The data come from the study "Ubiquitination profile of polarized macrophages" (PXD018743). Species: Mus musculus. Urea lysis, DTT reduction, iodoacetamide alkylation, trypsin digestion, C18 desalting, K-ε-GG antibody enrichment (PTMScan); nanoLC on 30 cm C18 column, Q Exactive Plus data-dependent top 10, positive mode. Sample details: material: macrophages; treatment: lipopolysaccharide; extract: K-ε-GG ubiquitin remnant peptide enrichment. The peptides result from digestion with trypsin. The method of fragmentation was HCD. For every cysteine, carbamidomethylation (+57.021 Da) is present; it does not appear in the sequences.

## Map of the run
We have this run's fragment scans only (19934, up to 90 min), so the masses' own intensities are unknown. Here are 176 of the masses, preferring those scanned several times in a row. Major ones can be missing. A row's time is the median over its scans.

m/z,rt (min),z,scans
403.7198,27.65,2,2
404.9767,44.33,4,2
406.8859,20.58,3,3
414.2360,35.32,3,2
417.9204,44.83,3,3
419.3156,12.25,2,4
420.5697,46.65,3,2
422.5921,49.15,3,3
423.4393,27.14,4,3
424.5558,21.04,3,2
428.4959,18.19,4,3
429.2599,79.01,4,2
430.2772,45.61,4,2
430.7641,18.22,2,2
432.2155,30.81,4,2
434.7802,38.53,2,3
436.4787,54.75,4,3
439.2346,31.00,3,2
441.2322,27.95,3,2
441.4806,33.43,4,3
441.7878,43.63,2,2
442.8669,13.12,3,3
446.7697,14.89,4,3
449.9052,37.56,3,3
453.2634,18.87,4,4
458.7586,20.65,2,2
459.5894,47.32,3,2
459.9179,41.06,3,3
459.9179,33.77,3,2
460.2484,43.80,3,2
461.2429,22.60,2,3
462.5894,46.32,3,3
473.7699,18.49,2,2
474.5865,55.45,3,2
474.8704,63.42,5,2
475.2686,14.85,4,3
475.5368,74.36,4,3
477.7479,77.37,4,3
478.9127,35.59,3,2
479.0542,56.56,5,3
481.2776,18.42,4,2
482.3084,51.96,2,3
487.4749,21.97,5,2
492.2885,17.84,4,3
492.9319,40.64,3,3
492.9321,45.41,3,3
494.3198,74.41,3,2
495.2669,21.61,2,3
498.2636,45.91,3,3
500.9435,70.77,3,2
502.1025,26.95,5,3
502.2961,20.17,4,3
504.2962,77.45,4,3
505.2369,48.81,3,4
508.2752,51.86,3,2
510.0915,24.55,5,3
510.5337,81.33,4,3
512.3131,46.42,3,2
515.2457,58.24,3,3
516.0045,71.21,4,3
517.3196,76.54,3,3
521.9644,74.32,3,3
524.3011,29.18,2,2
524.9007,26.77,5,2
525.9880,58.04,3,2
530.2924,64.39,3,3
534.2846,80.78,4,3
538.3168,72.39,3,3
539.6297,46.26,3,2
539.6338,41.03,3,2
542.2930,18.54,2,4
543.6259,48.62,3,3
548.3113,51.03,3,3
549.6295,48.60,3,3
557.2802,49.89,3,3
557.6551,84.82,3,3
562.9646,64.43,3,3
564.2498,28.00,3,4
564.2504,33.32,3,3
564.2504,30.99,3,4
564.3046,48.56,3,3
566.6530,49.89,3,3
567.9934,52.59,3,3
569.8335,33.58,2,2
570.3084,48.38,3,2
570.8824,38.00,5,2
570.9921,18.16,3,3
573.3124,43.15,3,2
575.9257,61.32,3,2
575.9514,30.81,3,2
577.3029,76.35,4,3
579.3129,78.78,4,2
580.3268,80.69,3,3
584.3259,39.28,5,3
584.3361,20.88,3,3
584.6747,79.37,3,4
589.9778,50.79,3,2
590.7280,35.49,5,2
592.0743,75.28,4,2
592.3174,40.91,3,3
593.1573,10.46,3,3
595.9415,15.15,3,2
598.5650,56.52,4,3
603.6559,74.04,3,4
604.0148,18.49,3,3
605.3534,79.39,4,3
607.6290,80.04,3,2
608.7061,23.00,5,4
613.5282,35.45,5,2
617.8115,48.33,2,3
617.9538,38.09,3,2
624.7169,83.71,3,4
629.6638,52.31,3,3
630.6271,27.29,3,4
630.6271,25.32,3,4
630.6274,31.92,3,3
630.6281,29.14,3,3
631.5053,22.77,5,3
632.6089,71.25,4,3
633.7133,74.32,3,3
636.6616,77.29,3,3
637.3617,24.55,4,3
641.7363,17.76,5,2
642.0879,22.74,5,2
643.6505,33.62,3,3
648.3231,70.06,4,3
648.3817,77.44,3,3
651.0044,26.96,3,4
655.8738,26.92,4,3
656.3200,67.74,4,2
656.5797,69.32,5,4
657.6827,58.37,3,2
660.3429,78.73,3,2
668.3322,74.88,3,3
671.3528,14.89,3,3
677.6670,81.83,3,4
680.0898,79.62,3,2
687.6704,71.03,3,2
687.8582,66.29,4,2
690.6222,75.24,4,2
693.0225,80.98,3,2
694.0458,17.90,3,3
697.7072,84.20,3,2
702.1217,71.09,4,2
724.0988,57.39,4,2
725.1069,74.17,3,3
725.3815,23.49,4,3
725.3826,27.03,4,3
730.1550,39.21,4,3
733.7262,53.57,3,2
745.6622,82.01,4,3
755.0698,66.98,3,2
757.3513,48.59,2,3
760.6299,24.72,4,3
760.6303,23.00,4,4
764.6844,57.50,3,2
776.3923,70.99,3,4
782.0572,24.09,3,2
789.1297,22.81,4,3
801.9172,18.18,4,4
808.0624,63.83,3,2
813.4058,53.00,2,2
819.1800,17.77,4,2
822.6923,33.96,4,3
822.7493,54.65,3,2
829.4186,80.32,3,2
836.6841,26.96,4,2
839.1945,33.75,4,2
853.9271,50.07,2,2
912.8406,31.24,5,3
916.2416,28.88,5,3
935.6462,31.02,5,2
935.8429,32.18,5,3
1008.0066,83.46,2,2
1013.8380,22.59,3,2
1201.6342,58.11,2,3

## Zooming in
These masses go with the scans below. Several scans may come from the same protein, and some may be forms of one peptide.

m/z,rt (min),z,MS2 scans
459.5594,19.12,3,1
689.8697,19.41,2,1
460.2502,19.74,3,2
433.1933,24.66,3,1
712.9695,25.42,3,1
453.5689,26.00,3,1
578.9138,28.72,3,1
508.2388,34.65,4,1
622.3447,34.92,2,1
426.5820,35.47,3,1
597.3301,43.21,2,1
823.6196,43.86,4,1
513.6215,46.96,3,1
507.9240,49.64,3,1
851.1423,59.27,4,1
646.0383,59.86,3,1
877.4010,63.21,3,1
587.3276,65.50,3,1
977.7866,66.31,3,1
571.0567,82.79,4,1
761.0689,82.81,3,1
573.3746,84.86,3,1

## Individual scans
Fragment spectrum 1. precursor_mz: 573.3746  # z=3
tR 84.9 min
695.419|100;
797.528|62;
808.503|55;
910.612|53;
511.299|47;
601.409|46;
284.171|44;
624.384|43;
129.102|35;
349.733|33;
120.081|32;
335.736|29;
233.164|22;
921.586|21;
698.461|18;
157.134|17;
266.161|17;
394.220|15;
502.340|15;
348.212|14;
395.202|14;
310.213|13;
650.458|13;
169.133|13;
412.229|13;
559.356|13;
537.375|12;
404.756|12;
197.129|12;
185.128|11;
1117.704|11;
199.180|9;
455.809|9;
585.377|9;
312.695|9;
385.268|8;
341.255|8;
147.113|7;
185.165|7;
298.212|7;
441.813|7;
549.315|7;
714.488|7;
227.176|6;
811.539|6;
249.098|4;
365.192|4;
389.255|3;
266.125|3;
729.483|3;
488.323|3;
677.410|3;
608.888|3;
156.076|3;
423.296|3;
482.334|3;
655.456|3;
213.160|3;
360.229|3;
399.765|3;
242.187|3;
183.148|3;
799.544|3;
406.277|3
Peptide matches:
* FLKLVPVLLAIVQHK | almost certain, 99%
Explained peaks:
imm(F): 120.081
y1-H2O: 129.102
y1: 147.113
LA-CO internal: 157.134
VP-CO internal: 169.133
LA internal: 185.128
LV-CO internal: 185.165
VP internal: 197.129
LL-CO internal: 199.180
LV internal: 213.160
LL internal: 227.176
a2: 233.164
LK internal: 242.187
QH internal: 266.125
y2-H2O: 266.161
y2: 284.171
LLA internal: 298.212
LVP internal: 310.213
y5++: 312.695
KLV internal: 341.255
y6++: 348.212
b6++: 349.733
VQH internal: 365.192
b3: 389.255
y3-H2O: 394.220
y3-NH3: 395.202
y7++: 404.756
y3: 412.229
PVLL internal: 423.296
b8++: 455.809
b4: 502.340
y4: 511.299
y10++: 559.356
b5: 601.409
y11++: 608.888
y5: 624.384
y6: 695.419
b6: 698.461
y13++: 729.483
b7: 797.528
y7: 808.503
b8: 910.612
y8: 921.586
y10: 1117.704

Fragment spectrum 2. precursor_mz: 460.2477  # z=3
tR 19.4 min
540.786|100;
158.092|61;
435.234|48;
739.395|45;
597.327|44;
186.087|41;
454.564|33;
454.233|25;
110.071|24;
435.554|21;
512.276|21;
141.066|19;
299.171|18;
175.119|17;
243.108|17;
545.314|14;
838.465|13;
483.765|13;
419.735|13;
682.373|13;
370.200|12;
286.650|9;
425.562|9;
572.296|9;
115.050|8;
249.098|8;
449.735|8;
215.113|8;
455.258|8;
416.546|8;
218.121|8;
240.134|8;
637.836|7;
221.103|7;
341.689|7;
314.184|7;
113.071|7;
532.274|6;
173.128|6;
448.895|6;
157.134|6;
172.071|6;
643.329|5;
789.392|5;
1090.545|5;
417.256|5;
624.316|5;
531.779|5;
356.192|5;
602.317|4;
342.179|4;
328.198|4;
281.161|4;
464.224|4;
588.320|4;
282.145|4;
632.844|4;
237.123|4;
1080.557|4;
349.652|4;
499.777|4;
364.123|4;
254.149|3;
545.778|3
Peptide matches:
* NALGGGAVGHQK(gg)R | almost certain, 99%
Explained peaks:
imm(H): 110.071
GG internal: 115.050
a2: 158.092
GGG internal: 172.071
y1: 175.119
b2: 186.087
GGGA internal: 243.108
b3-H2O: 281.161
b3-NH3: 282.145
b3: 299.171
a4: 328.198
y4++: 341.689
b4: 356.192
y5++: 370.200
y2: 417.256
y6++: 419.735
y7++: 455.258
y8++: 483.765
y9++: 512.276
y10-NH3++: 532.274
y10++: 540.786
y3: 545.314
y11++: 597.327
y12++: 632.844
y4: 682.373
y5: 739.395
y6: 838.465
y10: 1080.557

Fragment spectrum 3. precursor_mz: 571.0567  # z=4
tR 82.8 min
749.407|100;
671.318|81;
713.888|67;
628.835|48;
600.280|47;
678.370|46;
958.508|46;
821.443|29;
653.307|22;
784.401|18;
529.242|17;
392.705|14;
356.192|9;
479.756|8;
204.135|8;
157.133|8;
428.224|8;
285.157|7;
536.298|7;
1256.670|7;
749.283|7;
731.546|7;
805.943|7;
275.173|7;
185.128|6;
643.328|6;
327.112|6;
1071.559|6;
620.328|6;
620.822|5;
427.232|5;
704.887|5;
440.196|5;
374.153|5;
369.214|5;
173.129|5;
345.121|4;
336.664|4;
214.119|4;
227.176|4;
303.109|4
Peptide matches:
* CPSIAAAIAAVNALHGRWFAGK | almost certain, 98%
Explained peaks:
IA-CO internal: 157.133
IA internal: 185.128
y2: 204.135
VN internal: 214.119
y3: 275.173
AVN internal: 285.157
b3-H2O: 327.112
b3: 345.121
AAVN internal: 356.192
PSIA internal: 369.214
b4-H2O: 440.196
y8++: 479.756
b5: 529.242
y9++: 536.298
b6: 600.280
y11-NH3++: 620.328
y11++: 628.835
b7-H2O: 653.307
b7: 671.318
y12++: 678.370
y13++: 713.888
y14++: 749.407
b8: 784.401
y15++: 805.943
y7: 821.443
y8: 958.508
y11: 1256.670

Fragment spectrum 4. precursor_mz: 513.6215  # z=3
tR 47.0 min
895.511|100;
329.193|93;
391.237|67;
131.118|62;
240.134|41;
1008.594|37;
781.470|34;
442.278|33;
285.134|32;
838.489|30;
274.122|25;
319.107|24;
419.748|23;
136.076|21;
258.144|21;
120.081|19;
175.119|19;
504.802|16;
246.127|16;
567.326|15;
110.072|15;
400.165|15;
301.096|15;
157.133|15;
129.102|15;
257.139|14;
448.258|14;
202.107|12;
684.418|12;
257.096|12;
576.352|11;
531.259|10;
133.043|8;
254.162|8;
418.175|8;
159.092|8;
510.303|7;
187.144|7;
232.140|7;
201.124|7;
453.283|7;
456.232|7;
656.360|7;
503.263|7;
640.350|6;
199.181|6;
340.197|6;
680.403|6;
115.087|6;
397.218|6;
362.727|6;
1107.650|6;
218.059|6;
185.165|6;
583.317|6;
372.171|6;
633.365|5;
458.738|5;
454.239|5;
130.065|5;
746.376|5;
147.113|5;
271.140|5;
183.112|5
Peptide matches:
* LCGTVLGGPK(gg)LPGR | almost certain, 99%
Explained peaks:
imm(C(cam)): 133.043
y1: 175.119
TV-H2O internal: 183.112
TV internal: 201.124
CG internal: 218.059
y2: 232.140
GTV-H2O internal: 240.134
a2: 246.127
GTV internal: 258.144
b2: 274.122
CGT-H2O internal: 301.096
CGT internal: 319.107
y3: 329.193
PK(gg) internal: 340.197
y6++: 391.237
GPK(gg) internal: 397.218
CGTV internal: 418.175
y7++: 419.748
y4: 442.278
y8++: 448.258
PK(gg)L internal: 453.283
GGPK(gg) internal: 454.239
a5: 503.263
y9++: 504.802
GPK(gg)L internal: 510.303
b5: 531.259
y12++: 633.365
y5: 684.418
y6: 781.470
y7: 838.489
y8: 895.511
y9: 1008.594

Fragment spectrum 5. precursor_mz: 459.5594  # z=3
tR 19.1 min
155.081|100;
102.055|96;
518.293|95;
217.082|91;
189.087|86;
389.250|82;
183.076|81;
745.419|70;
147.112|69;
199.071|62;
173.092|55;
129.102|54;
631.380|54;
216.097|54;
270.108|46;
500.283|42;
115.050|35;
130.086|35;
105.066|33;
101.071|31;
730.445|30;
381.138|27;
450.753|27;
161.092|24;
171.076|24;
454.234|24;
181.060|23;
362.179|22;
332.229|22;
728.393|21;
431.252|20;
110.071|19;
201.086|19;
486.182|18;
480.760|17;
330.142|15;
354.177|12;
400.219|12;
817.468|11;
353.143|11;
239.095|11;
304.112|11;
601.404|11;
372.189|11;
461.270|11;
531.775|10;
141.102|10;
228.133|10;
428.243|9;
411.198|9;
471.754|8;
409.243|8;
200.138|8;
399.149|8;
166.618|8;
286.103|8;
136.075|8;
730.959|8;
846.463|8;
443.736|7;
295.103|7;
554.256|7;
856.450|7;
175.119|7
Peptide matches:
* EASESQNLEK(gg)K | almost certain, 99%
Explained peaks:
imm(Q): 101.071
a1: 102.055
y1-H2O: 129.102
y1-NH3: 130.086
y1: 147.112
a2: 173.092
b2-H2O: 183.076
SE-CO internal: 189.087
SE-H2O internal: 199.071
NL-CO internal: 200.138
b2: 201.086
SQ internal: 216.097
SE internal: 217.082
NL internal: 228.133
b3-H2O: 270.108
SES-H2O internal: 286.103
SES internal: 304.112
SQN internal: 330.142
EK(gg)-H2O internal: 354.177
EK(gg) internal: 372.189
y2: 389.250
b4-H2O: 399.149
y7-H2O++: 471.754
y7++: 480.760
b5-H2O: 486.182
y3-H2O: 500.283
y3: 518.293
y4: 631.380
y5-NH3: 728.393
y5: 745.419
y6-NH3: 856.450

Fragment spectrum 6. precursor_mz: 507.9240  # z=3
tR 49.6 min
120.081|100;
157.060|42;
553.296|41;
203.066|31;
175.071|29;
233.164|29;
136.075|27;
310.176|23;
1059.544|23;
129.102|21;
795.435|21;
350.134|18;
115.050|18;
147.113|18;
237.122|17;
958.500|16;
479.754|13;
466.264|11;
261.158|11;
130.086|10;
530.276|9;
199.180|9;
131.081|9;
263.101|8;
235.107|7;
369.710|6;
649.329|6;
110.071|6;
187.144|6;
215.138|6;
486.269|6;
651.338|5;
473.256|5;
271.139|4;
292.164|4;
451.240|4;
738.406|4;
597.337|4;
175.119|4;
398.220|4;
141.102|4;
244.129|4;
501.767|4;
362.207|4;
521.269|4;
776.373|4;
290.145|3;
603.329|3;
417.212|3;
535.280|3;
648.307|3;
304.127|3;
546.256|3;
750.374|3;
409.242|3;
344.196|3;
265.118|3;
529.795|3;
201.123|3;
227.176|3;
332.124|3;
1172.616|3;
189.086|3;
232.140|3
Peptide matches:
* SDFLTYK(gg)SGVYK | almost certain, 99%
Explained peaks:
imm(F): 120.081
y1-H2O: 129.102
y1-NH3: 130.086
imm(Y): 136.075
y1: 147.113
a2: 175.071
LT-CO internal: 187.144
b2: 203.066
LT internal: 215.138
FL-CO internal: 233.164
DF-CO internal: 235.107
TY-CO internal: 237.122
SGV internal: 244.129
FL internal: 261.158
DF internal: 263.101
TY internal: 265.118
y2-H2O: 292.164
y2: 310.176
b3-H2O: 332.124
FLT-H2O internal: 344.196
b3: 350.134
FLT internal: 362.207
y6++: 398.220
y3: 409.242
y4: 466.264
y7++: 479.754
K(gg)SGV internal: 486.269
y8-H2O++: 521.269
y8++: 530.276
b5-H2O: 546.256
y5: 553.296
y6: 795.435
y7: 958.500
y8: 1059.544

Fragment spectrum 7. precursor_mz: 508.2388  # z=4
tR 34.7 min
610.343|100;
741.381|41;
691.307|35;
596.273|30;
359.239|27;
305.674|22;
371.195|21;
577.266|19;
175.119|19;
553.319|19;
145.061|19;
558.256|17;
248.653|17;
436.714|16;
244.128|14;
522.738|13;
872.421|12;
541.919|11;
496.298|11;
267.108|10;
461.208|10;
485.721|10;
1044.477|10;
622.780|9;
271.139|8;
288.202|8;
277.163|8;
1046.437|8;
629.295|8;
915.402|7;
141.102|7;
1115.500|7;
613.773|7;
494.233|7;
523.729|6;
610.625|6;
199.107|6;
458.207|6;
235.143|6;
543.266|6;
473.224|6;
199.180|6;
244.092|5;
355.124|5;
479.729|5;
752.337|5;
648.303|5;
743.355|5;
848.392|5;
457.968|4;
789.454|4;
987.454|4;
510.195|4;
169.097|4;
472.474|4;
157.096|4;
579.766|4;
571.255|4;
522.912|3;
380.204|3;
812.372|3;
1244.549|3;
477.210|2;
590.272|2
Peptide matches:
* SGVYK(gg)HEAGDMMGGHAIR | almost certain, 99%
Explained peaks:
b2: 145.061
GV internal: 157.096
y1: 175.119
AGD internal: 244.092
b3: 244.128
y4++: 248.653
HE internal: 267.108
y5++: 277.163
y2: 288.202
y6++: 305.674
y3: 359.239
y7++: 371.195
K(gg)H internal: 380.204
y8++: 436.714
y13+++: 461.208
y9++: 494.233
y4: 496.298
y10++: 522.738
y14+++: 541.919
YK(gg)H internal: 543.266
y5: 553.319
y11++: 558.256
b10++: 579.766
y15+++: 596.273
y6: 610.343
y12-H2O++: 613.773
y12++: 622.780
y16+++: 629.295
y17+++: 648.303
y13++: 691.307
y7: 741.381
y14++: 812.372
y8: 872.421
y9: 987.454
y10: 1044.477
y11: 1115.500
y12: 1244.549

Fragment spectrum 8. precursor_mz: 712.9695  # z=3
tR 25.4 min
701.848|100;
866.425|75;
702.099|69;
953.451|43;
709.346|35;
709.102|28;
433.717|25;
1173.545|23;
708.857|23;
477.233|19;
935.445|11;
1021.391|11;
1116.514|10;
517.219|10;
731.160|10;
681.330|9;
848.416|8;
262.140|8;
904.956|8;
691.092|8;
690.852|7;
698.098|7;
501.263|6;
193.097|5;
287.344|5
Peptide matches:
* CNK(gg)SCEAGYSPSYKEDK | highly likely, 90%
Explained peaks:
y2: 262.140
y7++: 433.717
y8++: 477.233
y4-H2O: 501.263
b3: 517.219
y7-H2O: 848.416
y7: 866.425
y8-H2O: 935.445
y8: 953.451
b8: 1021.391
y9: 1116.514
y10: 1173.545

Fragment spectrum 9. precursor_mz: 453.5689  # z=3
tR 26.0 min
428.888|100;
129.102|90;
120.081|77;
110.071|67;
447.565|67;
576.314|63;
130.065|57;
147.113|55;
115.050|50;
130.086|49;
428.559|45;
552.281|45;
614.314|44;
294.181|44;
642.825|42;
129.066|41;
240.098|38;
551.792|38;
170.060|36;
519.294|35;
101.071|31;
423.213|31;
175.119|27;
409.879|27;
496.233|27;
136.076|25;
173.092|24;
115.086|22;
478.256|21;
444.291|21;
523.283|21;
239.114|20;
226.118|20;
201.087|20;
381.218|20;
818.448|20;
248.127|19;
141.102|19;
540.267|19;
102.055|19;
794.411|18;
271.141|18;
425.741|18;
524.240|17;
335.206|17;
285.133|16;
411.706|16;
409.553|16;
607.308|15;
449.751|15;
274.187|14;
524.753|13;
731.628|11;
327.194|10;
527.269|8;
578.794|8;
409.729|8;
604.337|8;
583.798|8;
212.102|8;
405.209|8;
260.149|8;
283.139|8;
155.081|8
Peptide matches:
* QQFHK(gg)GPQFK | almost certain, 99%
Explained peaks:
a1: 101.071
imm(H): 110.071
imm(F): 120.081
y1-H2O: 129.102
y1-NH3: 130.086
y1: 147.113
b2-H2O: 239.114
b2-NH3: 240.098
y4++: 260.149
GPQ internal: 283.139
y2: 294.181
y3-NH3: 405.209
y6++: 409.729
b6-H2O++: 411.706
prec-H2O+++: 447.565
y7++: 478.256
y4: 519.294
b8-NH3++: 524.753
FHK(gg) internal: 527.269
y8++: 551.792
y5: 576.314
y9-NH3++: 607.308
y6: 818.448

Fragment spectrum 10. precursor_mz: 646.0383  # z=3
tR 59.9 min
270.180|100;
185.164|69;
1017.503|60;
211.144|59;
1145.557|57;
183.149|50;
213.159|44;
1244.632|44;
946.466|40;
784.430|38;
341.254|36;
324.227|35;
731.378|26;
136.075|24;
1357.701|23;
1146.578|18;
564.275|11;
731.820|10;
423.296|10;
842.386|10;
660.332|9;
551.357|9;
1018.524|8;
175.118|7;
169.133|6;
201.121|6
Peptide matches:
* VLGVPIIVQASQAEK(gg)NR | almost certain, 99%
Explained peaks:
y1: 175.118
PI-CO internal: 183.149
a2: 185.164
PI internal: 211.144
b2: 213.159
b3: 270.180
PII internal: 324.227
VPII internal: 423.296
PIIVQ internal: 551.357
y9-H2O++: 564.275
y4: 660.332
y5: 731.378
y13++: 784.430
y7: 946.466
y8: 1017.503
y9: 1145.557
y10: 1244.632
y11: 1357.701

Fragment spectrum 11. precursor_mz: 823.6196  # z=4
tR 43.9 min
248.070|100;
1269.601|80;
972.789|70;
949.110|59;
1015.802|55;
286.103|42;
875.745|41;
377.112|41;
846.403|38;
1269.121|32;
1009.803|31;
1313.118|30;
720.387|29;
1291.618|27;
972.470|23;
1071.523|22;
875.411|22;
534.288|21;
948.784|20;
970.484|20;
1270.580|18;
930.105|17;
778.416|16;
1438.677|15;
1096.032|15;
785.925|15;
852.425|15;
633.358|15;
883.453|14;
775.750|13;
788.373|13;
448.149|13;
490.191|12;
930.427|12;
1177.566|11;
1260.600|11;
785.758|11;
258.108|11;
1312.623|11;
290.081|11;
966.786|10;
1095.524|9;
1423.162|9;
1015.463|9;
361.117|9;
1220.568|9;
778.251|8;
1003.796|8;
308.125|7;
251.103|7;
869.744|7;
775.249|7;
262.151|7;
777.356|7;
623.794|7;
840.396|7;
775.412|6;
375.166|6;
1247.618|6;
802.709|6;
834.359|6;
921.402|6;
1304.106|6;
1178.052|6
Peptide matches:
* SCEAGYSPSYK(gg)EDKHFGYTSYSVSNSVK | more likely than not, 80%
* SCEAGYSPSYKEDK(gg)HFGYTSYSVSNSVK | less likely, 15%
Explained peaks (first sequence):
b2: 248.070
YS internal: 251.103
EAG internal: 258.108
CE internal: 290.081
GYS internal: 308.125
CEA internal: 361.117
b3: 377.112
b4: 448.149
y5: 534.288
y6: 633.358
y7: 720.387
y14++: 788.373
PSYK(gg)ED internal: 834.359
y21+++: 846.403
y15++: 852.425
y22+++: 875.411
y22+++ isotope: 875.745
y8: 883.453
y24+++: 948.784
y9: 970.484
y25+++: 972.470
y26+++: 1015.463
y10: 1071.523
y18++: 1095.524
y18++ isotope: 1096.032
y20++: 1220.568
y21-NH3++: 1260.600
y21++: 1269.121
y12: 1291.618
y22-NH3++: 1304.106
y22++: 1312.623
y22++ isotope: 1313.118
y13: 1438.677

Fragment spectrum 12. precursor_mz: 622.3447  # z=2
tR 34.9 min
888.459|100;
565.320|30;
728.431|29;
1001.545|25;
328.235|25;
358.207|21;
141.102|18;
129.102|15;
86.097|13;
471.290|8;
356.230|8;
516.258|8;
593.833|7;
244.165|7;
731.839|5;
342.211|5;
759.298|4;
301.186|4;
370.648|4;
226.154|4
Peptide matches:
* K(gg)LCGTVLGGPK | almost certain, 99%
Explained peaks:
imm(L/I): 86.097
y1-H2O: 129.102
y2-H2O: 226.154
y2: 244.165
y3: 301.186
a2: 328.235
b2: 356.230
y4: 358.207
y5: 471.290
b3: 516.258
y8: 728.431
y9: 888.459
y10: 1001.545

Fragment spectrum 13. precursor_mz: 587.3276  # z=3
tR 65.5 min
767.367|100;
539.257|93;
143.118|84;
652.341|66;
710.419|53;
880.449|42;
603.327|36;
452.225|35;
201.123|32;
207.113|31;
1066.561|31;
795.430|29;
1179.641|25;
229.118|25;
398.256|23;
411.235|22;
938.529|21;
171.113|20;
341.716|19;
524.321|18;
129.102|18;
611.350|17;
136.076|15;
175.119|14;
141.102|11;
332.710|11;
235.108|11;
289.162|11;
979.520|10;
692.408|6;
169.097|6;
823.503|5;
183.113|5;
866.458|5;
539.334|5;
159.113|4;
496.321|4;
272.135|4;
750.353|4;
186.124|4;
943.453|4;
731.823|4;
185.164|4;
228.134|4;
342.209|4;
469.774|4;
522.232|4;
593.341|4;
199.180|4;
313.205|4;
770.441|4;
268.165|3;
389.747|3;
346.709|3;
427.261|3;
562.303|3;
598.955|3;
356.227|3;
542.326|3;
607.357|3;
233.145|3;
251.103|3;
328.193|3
Peptide matches:
* GLPAK(gg)LSVLDLSYNR | almost certain, 99%
Explained peaks:
imm(Y): 136.076
PA-CO internal: 141.102
a2: 143.118
PA internal: 169.097
b2: 171.113
y1: 175.119
LS-H2O internal: 183.113
LS internal: 201.123
LD internal: 229.118
SY internal: 251.103
b3: 268.165
y2-NH3: 272.135
y2: 289.162
K(gg)L internal: 356.227
PAK(gg) internal: 411.235
y3: 452.225
y4-NH3: 522.232
LPAK(gg) internal: 524.321
y4: 539.257
K(gg)LSV internal: 542.326
PAK(gg)LS internal: 611.350
y5: 652.341
PAK(gg)LSV internal: 710.419
y6: 767.367
y13++: 795.430
y7: 880.449
y8: 979.520
y9: 1066.561
y10: 1179.641

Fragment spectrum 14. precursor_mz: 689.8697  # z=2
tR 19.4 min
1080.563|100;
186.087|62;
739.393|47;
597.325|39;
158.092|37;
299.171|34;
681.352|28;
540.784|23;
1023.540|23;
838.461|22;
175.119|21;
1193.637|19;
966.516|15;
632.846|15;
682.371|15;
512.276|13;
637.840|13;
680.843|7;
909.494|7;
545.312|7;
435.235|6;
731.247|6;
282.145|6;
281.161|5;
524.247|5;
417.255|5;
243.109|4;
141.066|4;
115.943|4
The same neutral mass as scan 2, at another charge and at about the same time. The peaks in common include that scan's y4, y5, y6, y9++, y10, y10++, y11++ and y12++.
Peptide matches:
* NALGGGAVGHQK(gg)R | almost certain, 99%
Explained peaks:
a2: 158.092
y1: 175.119
b2: 186.087
GGGA internal: 243.109
b3-H2O: 281.161
b3-NH3: 282.145
b3: 299.171
y2: 417.255
y9++: 512.276
b7-NH3: 524.247
y10++: 540.784
y3: 545.312
y11++: 597.325
y12++: 632.846
prec-NH3++: 681.352
y4: 682.371
y5: 739.393
y6: 838.461
y7: 909.494
y8: 966.516
y9: 1023.540
y10: 1080.563
y11: 1193.637

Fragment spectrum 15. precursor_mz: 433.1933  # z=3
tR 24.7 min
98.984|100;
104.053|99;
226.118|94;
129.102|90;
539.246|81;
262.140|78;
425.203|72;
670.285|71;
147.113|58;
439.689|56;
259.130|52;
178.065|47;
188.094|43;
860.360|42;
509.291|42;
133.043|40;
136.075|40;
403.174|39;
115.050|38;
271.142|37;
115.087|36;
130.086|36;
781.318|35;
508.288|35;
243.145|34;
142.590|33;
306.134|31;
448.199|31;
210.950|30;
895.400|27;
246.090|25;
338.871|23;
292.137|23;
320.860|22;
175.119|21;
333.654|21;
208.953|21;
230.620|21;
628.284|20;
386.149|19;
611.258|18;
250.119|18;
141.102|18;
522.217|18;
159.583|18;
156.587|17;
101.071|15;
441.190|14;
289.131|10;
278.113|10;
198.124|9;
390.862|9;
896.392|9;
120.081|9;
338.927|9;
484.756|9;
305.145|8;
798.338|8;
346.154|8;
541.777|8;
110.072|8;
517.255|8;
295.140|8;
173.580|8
Peptide matches:
* CK(gg)PQMNYDK | almost certain, 99%
Explained peaks:
imm(Q): 101.071
imm(M): 104.053
y1-H2O: 129.102
y1-NH3: 130.086
a1: 133.043
imm(Y): 136.075
y1: 147.113
PQ-CO internal: 198.124
PQ internal: 226.118
MN internal: 246.090
NY-CO internal: 250.119
y2: 262.140
NY internal: 278.113
b4-NH3++: 306.134
b2-NH3: 386.149
b2: 403.174
y3: 425.203
y7-NH3++: 439.689
y7++: 448.199
y4-NH3: 522.217
y4: 539.246
b4-NH3: 611.258
b4: 628.284
y5: 670.285
y6-NH3: 781.318
y6: 798.338
y7: 895.400

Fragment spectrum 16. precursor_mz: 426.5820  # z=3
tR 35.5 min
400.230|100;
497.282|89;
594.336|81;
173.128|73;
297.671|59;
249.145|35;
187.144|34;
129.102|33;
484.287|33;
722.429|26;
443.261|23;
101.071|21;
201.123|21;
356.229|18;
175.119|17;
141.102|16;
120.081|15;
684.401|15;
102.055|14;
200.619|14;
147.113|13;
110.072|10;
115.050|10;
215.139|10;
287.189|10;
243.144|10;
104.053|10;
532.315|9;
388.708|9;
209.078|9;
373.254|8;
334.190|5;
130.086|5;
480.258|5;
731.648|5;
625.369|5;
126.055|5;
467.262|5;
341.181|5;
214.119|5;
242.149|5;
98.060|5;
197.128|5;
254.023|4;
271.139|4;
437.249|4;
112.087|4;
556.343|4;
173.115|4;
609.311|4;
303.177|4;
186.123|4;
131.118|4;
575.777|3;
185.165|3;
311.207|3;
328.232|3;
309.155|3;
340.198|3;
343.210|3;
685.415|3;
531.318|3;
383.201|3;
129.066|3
Peptide matches:
* SIK(gg)LQPPPAGR | almost certain, 99%
Explained peaks:
imm(Q): 101.071
imm(R-NH3): 112.087
AG internal: 129.066
a2: 173.128
y1: 175.119
y4++: 200.619
b2: 201.123
LQ internal: 242.149
y5++: 249.145
y6++: 297.671
y3: 303.177
IK(gg)-CO internal: 328.232
b5-NH3++: 334.190
IK(gg) internal: 356.229
y4-NH3: 383.201
y4: 400.230
b3: 443.261
y5-NH3: 480.258
K(gg)LQ internal: 484.287
y5: 497.282
b4: 556.343
y6: 594.336
b5: 684.401

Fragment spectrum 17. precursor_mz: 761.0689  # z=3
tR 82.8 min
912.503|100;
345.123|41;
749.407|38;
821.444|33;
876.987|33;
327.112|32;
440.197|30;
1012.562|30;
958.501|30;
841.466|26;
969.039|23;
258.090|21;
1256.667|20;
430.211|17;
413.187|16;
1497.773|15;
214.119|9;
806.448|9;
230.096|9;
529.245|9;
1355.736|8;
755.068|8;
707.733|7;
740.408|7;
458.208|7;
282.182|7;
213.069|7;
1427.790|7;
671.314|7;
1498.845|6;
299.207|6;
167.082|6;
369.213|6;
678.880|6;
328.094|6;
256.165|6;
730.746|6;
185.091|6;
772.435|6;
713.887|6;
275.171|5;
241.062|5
Same neutral mass as scan 3, at another charge and at about the same time. Shared peaks include that scan's b5, b7, y3, y7, y8, y11, y13++ and y14++.
Peptide matches:
* CPSIAAAIAAVNALHGRWFAGK | almost certain, 99%
Explained peaks:
PS-H2O internal: 167.082
PS internal: 185.091
VN internal: 214.119
a2: 230.096
IAA internal: 256.165
b2: 258.090
y3: 275.171
b3-H2O: 327.112
b3: 345.123
PSIA internal: 369.213
a4: 430.211
b4-H2O: 440.197
b4: 458.208
b5: 529.245
b7: 671.314
y21+++: 707.733
y13++: 713.887
y14++: 749.407
prec-H2O+++: 755.068
y7: 821.444
y16++: 841.466
y17++: 876.987
y18++: 912.503
y8: 958.501
y19++: 969.039
y20++: 1012.562
y11: 1256.667
y12: 1355.736

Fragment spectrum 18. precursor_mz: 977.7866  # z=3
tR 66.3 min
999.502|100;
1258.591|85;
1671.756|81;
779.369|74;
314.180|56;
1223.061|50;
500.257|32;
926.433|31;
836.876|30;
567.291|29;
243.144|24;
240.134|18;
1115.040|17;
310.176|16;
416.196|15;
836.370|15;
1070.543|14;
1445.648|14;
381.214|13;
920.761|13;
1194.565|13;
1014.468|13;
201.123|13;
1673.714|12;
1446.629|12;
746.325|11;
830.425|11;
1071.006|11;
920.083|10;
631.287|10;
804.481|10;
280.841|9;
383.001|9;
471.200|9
Peptide matches:
* (ac)-MK(gg)AGCSIVEKPEGGGGYQFPDWAYK | almost certain, 99%
Explained peaks:
SI internal: 201.123
y2: 310.176
K(gg)A internal: 314.180
y3: 381.214
b2: 416.196
y4: 567.291
y6: 779.369
y15++: 836.370
y7: 926.433
y18++: 1014.468
y19++: 1071.006
y21++: 1194.565
y22++: 1223.061
y23++: 1258.591
y13: 1445.648
y15: 1671.756

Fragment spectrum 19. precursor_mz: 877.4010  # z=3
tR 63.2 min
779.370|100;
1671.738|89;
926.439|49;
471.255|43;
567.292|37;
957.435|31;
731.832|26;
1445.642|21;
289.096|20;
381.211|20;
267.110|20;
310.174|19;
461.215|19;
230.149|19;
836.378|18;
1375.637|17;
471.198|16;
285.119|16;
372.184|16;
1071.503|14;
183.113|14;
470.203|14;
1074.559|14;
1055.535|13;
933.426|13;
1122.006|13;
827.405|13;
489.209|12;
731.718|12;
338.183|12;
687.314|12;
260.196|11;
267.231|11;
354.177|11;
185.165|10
Compared with scan 18, the neutral mass is about 301.16 Da lighter. Recurring here: scan 18's y2, y3, y4, y6, y7, y13, y15 and y15++.
Peptide matches:
* AGCSIVEK(gg)PEGGGGYQFPDWAYK | highly likely, 90%
Explained peaks:
b3: 289.096
y2: 310.174
EK(gg)-H2O internal: 354.177
EK(gg) internal: 372.184
y3: 381.211
a5: 461.215
PDWA internal: 470.203
b5-H2O: 471.198
VEK(gg) internal: 471.255
b5: 489.209
y4: 567.292
y6: 779.370
y15++: 836.378
y7: 926.439
y16++: 957.435
y18++: 1071.503
y13: 1445.642
y15: 1671.738

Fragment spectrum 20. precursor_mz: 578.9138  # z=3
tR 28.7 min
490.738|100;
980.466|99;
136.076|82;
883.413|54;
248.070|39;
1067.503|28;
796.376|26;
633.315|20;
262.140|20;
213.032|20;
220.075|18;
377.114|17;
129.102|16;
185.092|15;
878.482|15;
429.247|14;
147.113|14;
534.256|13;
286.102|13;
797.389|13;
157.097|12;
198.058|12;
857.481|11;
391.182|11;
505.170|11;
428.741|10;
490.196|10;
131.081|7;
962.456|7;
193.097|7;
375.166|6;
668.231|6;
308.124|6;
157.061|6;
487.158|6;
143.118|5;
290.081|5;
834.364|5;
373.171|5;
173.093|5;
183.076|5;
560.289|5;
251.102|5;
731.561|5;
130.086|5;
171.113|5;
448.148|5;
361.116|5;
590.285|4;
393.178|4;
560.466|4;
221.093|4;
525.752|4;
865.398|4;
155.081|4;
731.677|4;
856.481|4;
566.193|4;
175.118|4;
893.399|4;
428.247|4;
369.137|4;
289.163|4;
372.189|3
Peptide matches:
* SCEAGYSPSYK(gg)EDK | almost certain, 99%
Explained peaks:
y1-H2O: 129.102
y1-NH3: 130.086
imm(Y): 136.076
y1: 147.113
SP-CO internal: 157.097
SP internal: 185.092
GY-CO internal: 193.097
a2: 220.075
GY internal: 221.093
b2: 248.070
YS internal: 251.102
y2: 262.140
CE internal: 290.081
GYS internal: 308.124
CEA internal: 361.116
K(gg)E internal: 372.189
y3-H2O: 373.171
b3: 377.114
y3: 391.182
b4: 448.148
b5-H2O: 487.158
y7++: 490.738
b5: 505.170
y8++: 534.256
y4: 633.315
b6: 668.231
y5: 796.376
PSYK(gg)ED internal: 834.364
y6-H2O: 865.398
y6: 883.413
y7-H2O: 962.456
y7: 980.466
y8: 1067.503

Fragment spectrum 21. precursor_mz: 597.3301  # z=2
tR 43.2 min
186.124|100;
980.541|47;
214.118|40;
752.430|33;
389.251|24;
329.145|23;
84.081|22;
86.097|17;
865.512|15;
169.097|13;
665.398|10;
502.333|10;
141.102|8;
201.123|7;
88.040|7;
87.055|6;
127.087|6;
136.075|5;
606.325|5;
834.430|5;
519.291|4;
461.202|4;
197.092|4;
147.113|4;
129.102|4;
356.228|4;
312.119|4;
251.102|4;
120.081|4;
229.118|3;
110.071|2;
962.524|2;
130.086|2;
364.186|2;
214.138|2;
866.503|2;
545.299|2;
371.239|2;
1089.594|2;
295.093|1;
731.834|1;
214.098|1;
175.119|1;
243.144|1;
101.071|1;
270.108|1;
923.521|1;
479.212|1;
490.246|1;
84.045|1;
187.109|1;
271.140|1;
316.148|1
Peptide matches:
* NVDISYLK(gg)K | almost certain, 99%
Explained peaks:
imm(K-NH3): 84.081
imm(L/I): 86.097
a1: 87.055
imm(D): 88.040
y1-H2O: 129.102
y1-NH3: 130.086
imm(Y): 136.075
y1: 147.113
a2: 186.124
b2-NH3: 197.092
IS internal: 201.123
b2: 214.118
DI internal: 229.118
SY internal: 251.102
b3-NH3: 312.119
DIS internal: 316.148
b3: 329.145
LK(gg) internal: 356.228
ISY internal: 364.186
y2-H2O: 371.239
y2: 389.251
DISY internal: 479.212
y3: 502.333
YLK(gg) internal: 519.291
SYLK(gg) internal: 606.325
y4: 665.398
y5: 752.430
y6: 865.512
y7-H2O: 962.524
y7: 980.541

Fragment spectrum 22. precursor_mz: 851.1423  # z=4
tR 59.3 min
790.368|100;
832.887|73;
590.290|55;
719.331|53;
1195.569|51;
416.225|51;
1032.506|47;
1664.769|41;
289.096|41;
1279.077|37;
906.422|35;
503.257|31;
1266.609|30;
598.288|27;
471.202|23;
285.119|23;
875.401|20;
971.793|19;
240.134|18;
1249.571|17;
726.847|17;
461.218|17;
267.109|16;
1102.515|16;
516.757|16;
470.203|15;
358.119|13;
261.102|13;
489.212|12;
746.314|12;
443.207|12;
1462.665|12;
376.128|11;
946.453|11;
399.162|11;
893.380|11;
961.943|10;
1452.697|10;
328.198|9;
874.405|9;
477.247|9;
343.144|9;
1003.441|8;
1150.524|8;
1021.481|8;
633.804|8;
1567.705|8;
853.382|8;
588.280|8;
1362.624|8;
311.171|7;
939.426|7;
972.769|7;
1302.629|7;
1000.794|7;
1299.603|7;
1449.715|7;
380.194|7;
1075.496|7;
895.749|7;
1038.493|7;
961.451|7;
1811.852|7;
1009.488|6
Peptide matches:
* AGCSIVEKPEGGGGYQFPDWAYK(gg)AESSPGSR | almost certain, 99%
Explained peaks:
a3: 261.102
b3: 289.096
b4-H2O: 358.119
b4: 376.128
y4: 416.225
a5: 461.218
PDWA internal: 470.203
b5-H2O: 471.202
AYK(gg) internal: 477.247
b5: 489.212
y5: 503.257
y9++: 516.757
b6: 588.280
y6: 590.290
y10++: 598.288
y11++: 633.804
y7: 719.331
y12++: 726.847
y8: 790.368
y14++: 832.887
PDWAYK(gg) internal: 875.401
y24+++: 895.749
y15++: 906.422
y16-H2O++: 961.451
y16-NH3++: 961.943
y26+++: 971.793
y27+++: 1009.488
y9: 1032.506
y28+++: 1038.493
y10: 1195.569
y11-NH3: 1249.571
y11: 1266.609
y23++: 1279.077
b14: 1299.603
y12: 1452.697
b15: 1462.665
y13: 1567.705
y14: 1664.769

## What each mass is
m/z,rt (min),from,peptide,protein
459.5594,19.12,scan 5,EASESQNLEK(gg)K,Uimc1
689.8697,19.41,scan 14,NALGGGAVGHQK(gg)R,Etv3
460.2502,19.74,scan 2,NALGGGAVGHQK(gg)R,Etv3
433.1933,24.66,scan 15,CK(gg)PQMNYDK,Etv3 (or a close relative)
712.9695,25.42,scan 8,CNK(gg)SCEAGYSPSYKEDK,Ctsb
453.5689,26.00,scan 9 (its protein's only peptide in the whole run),QQFHK(gg)GPQFK,Pdcl (rests on one peptide)
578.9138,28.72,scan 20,SCEAGYSPSYK(gg)EDK,Ctsb
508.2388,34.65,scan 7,SGVYK(gg)HEAGDMMGGHAIR,Ctsb
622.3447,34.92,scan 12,K(gg)LCGTVLGGPK,Ctsb
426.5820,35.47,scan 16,SIK(gg)LQPPPAGR,Etv3
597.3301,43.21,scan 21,NVDISYLK(gg)K,Ctsb
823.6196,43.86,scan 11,SCEAGYSPSYK(gg)EDKHFGYTSYSVSNSVK (site uncertain),Ctsb
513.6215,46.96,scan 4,LCGTVLGGPK(gg)LPGR,Ctsb
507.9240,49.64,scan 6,SDFLTYK(gg)SGVYK,Ctsb
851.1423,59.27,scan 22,AGCSIVEKPEGGGGYQFPDWAYK(gg)AESSPGSR,Etv3
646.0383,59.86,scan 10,VLGVPIIVQASQAEK(gg)NR,Rbm39
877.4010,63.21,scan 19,AGCSIVEK(gg)PEGGGGYQFPDWAYK,Etv3
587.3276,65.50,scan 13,GLPAK(gg)LSVLDLSYNR,Cd14
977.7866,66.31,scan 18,(ac)-MK(gg)AGCSIVEKPEGGGGYQFPDWAYK,Etv3
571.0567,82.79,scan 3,CPSIAAAIAAVNALHGRWFAGK,Rbm39
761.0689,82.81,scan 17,CPSIAAAIAAVNALHGRWFAGK,Rbm39
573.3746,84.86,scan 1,FLKLVPVLLAIVQHK,Heatr1

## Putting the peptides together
- Scans 2, 14, 15, 16, 18, 19 and 22: 6 peptides of ETS translocation variant 3 (Etv3, Q8R4Z4). These scans cover residues 1-33, 81-89, 213-225 and 343-353 of its 513 residues. 1 of the peptides could also come from a close relative.
- Scans 3, 10 and 17: 2 peptides of RNA-binding protein 39 (Rbm39, Q8VH51). These scans cover residues 218-234 and 478-499 of its 530 residues.
- Scans 4, 6, 7, 8, 11, 12, 20 and 21: 8 peptides of Cathepsin B (Ctsb, P10605). These scans cover residues 49-71, 207-237 and 257-281 of its 339 residues.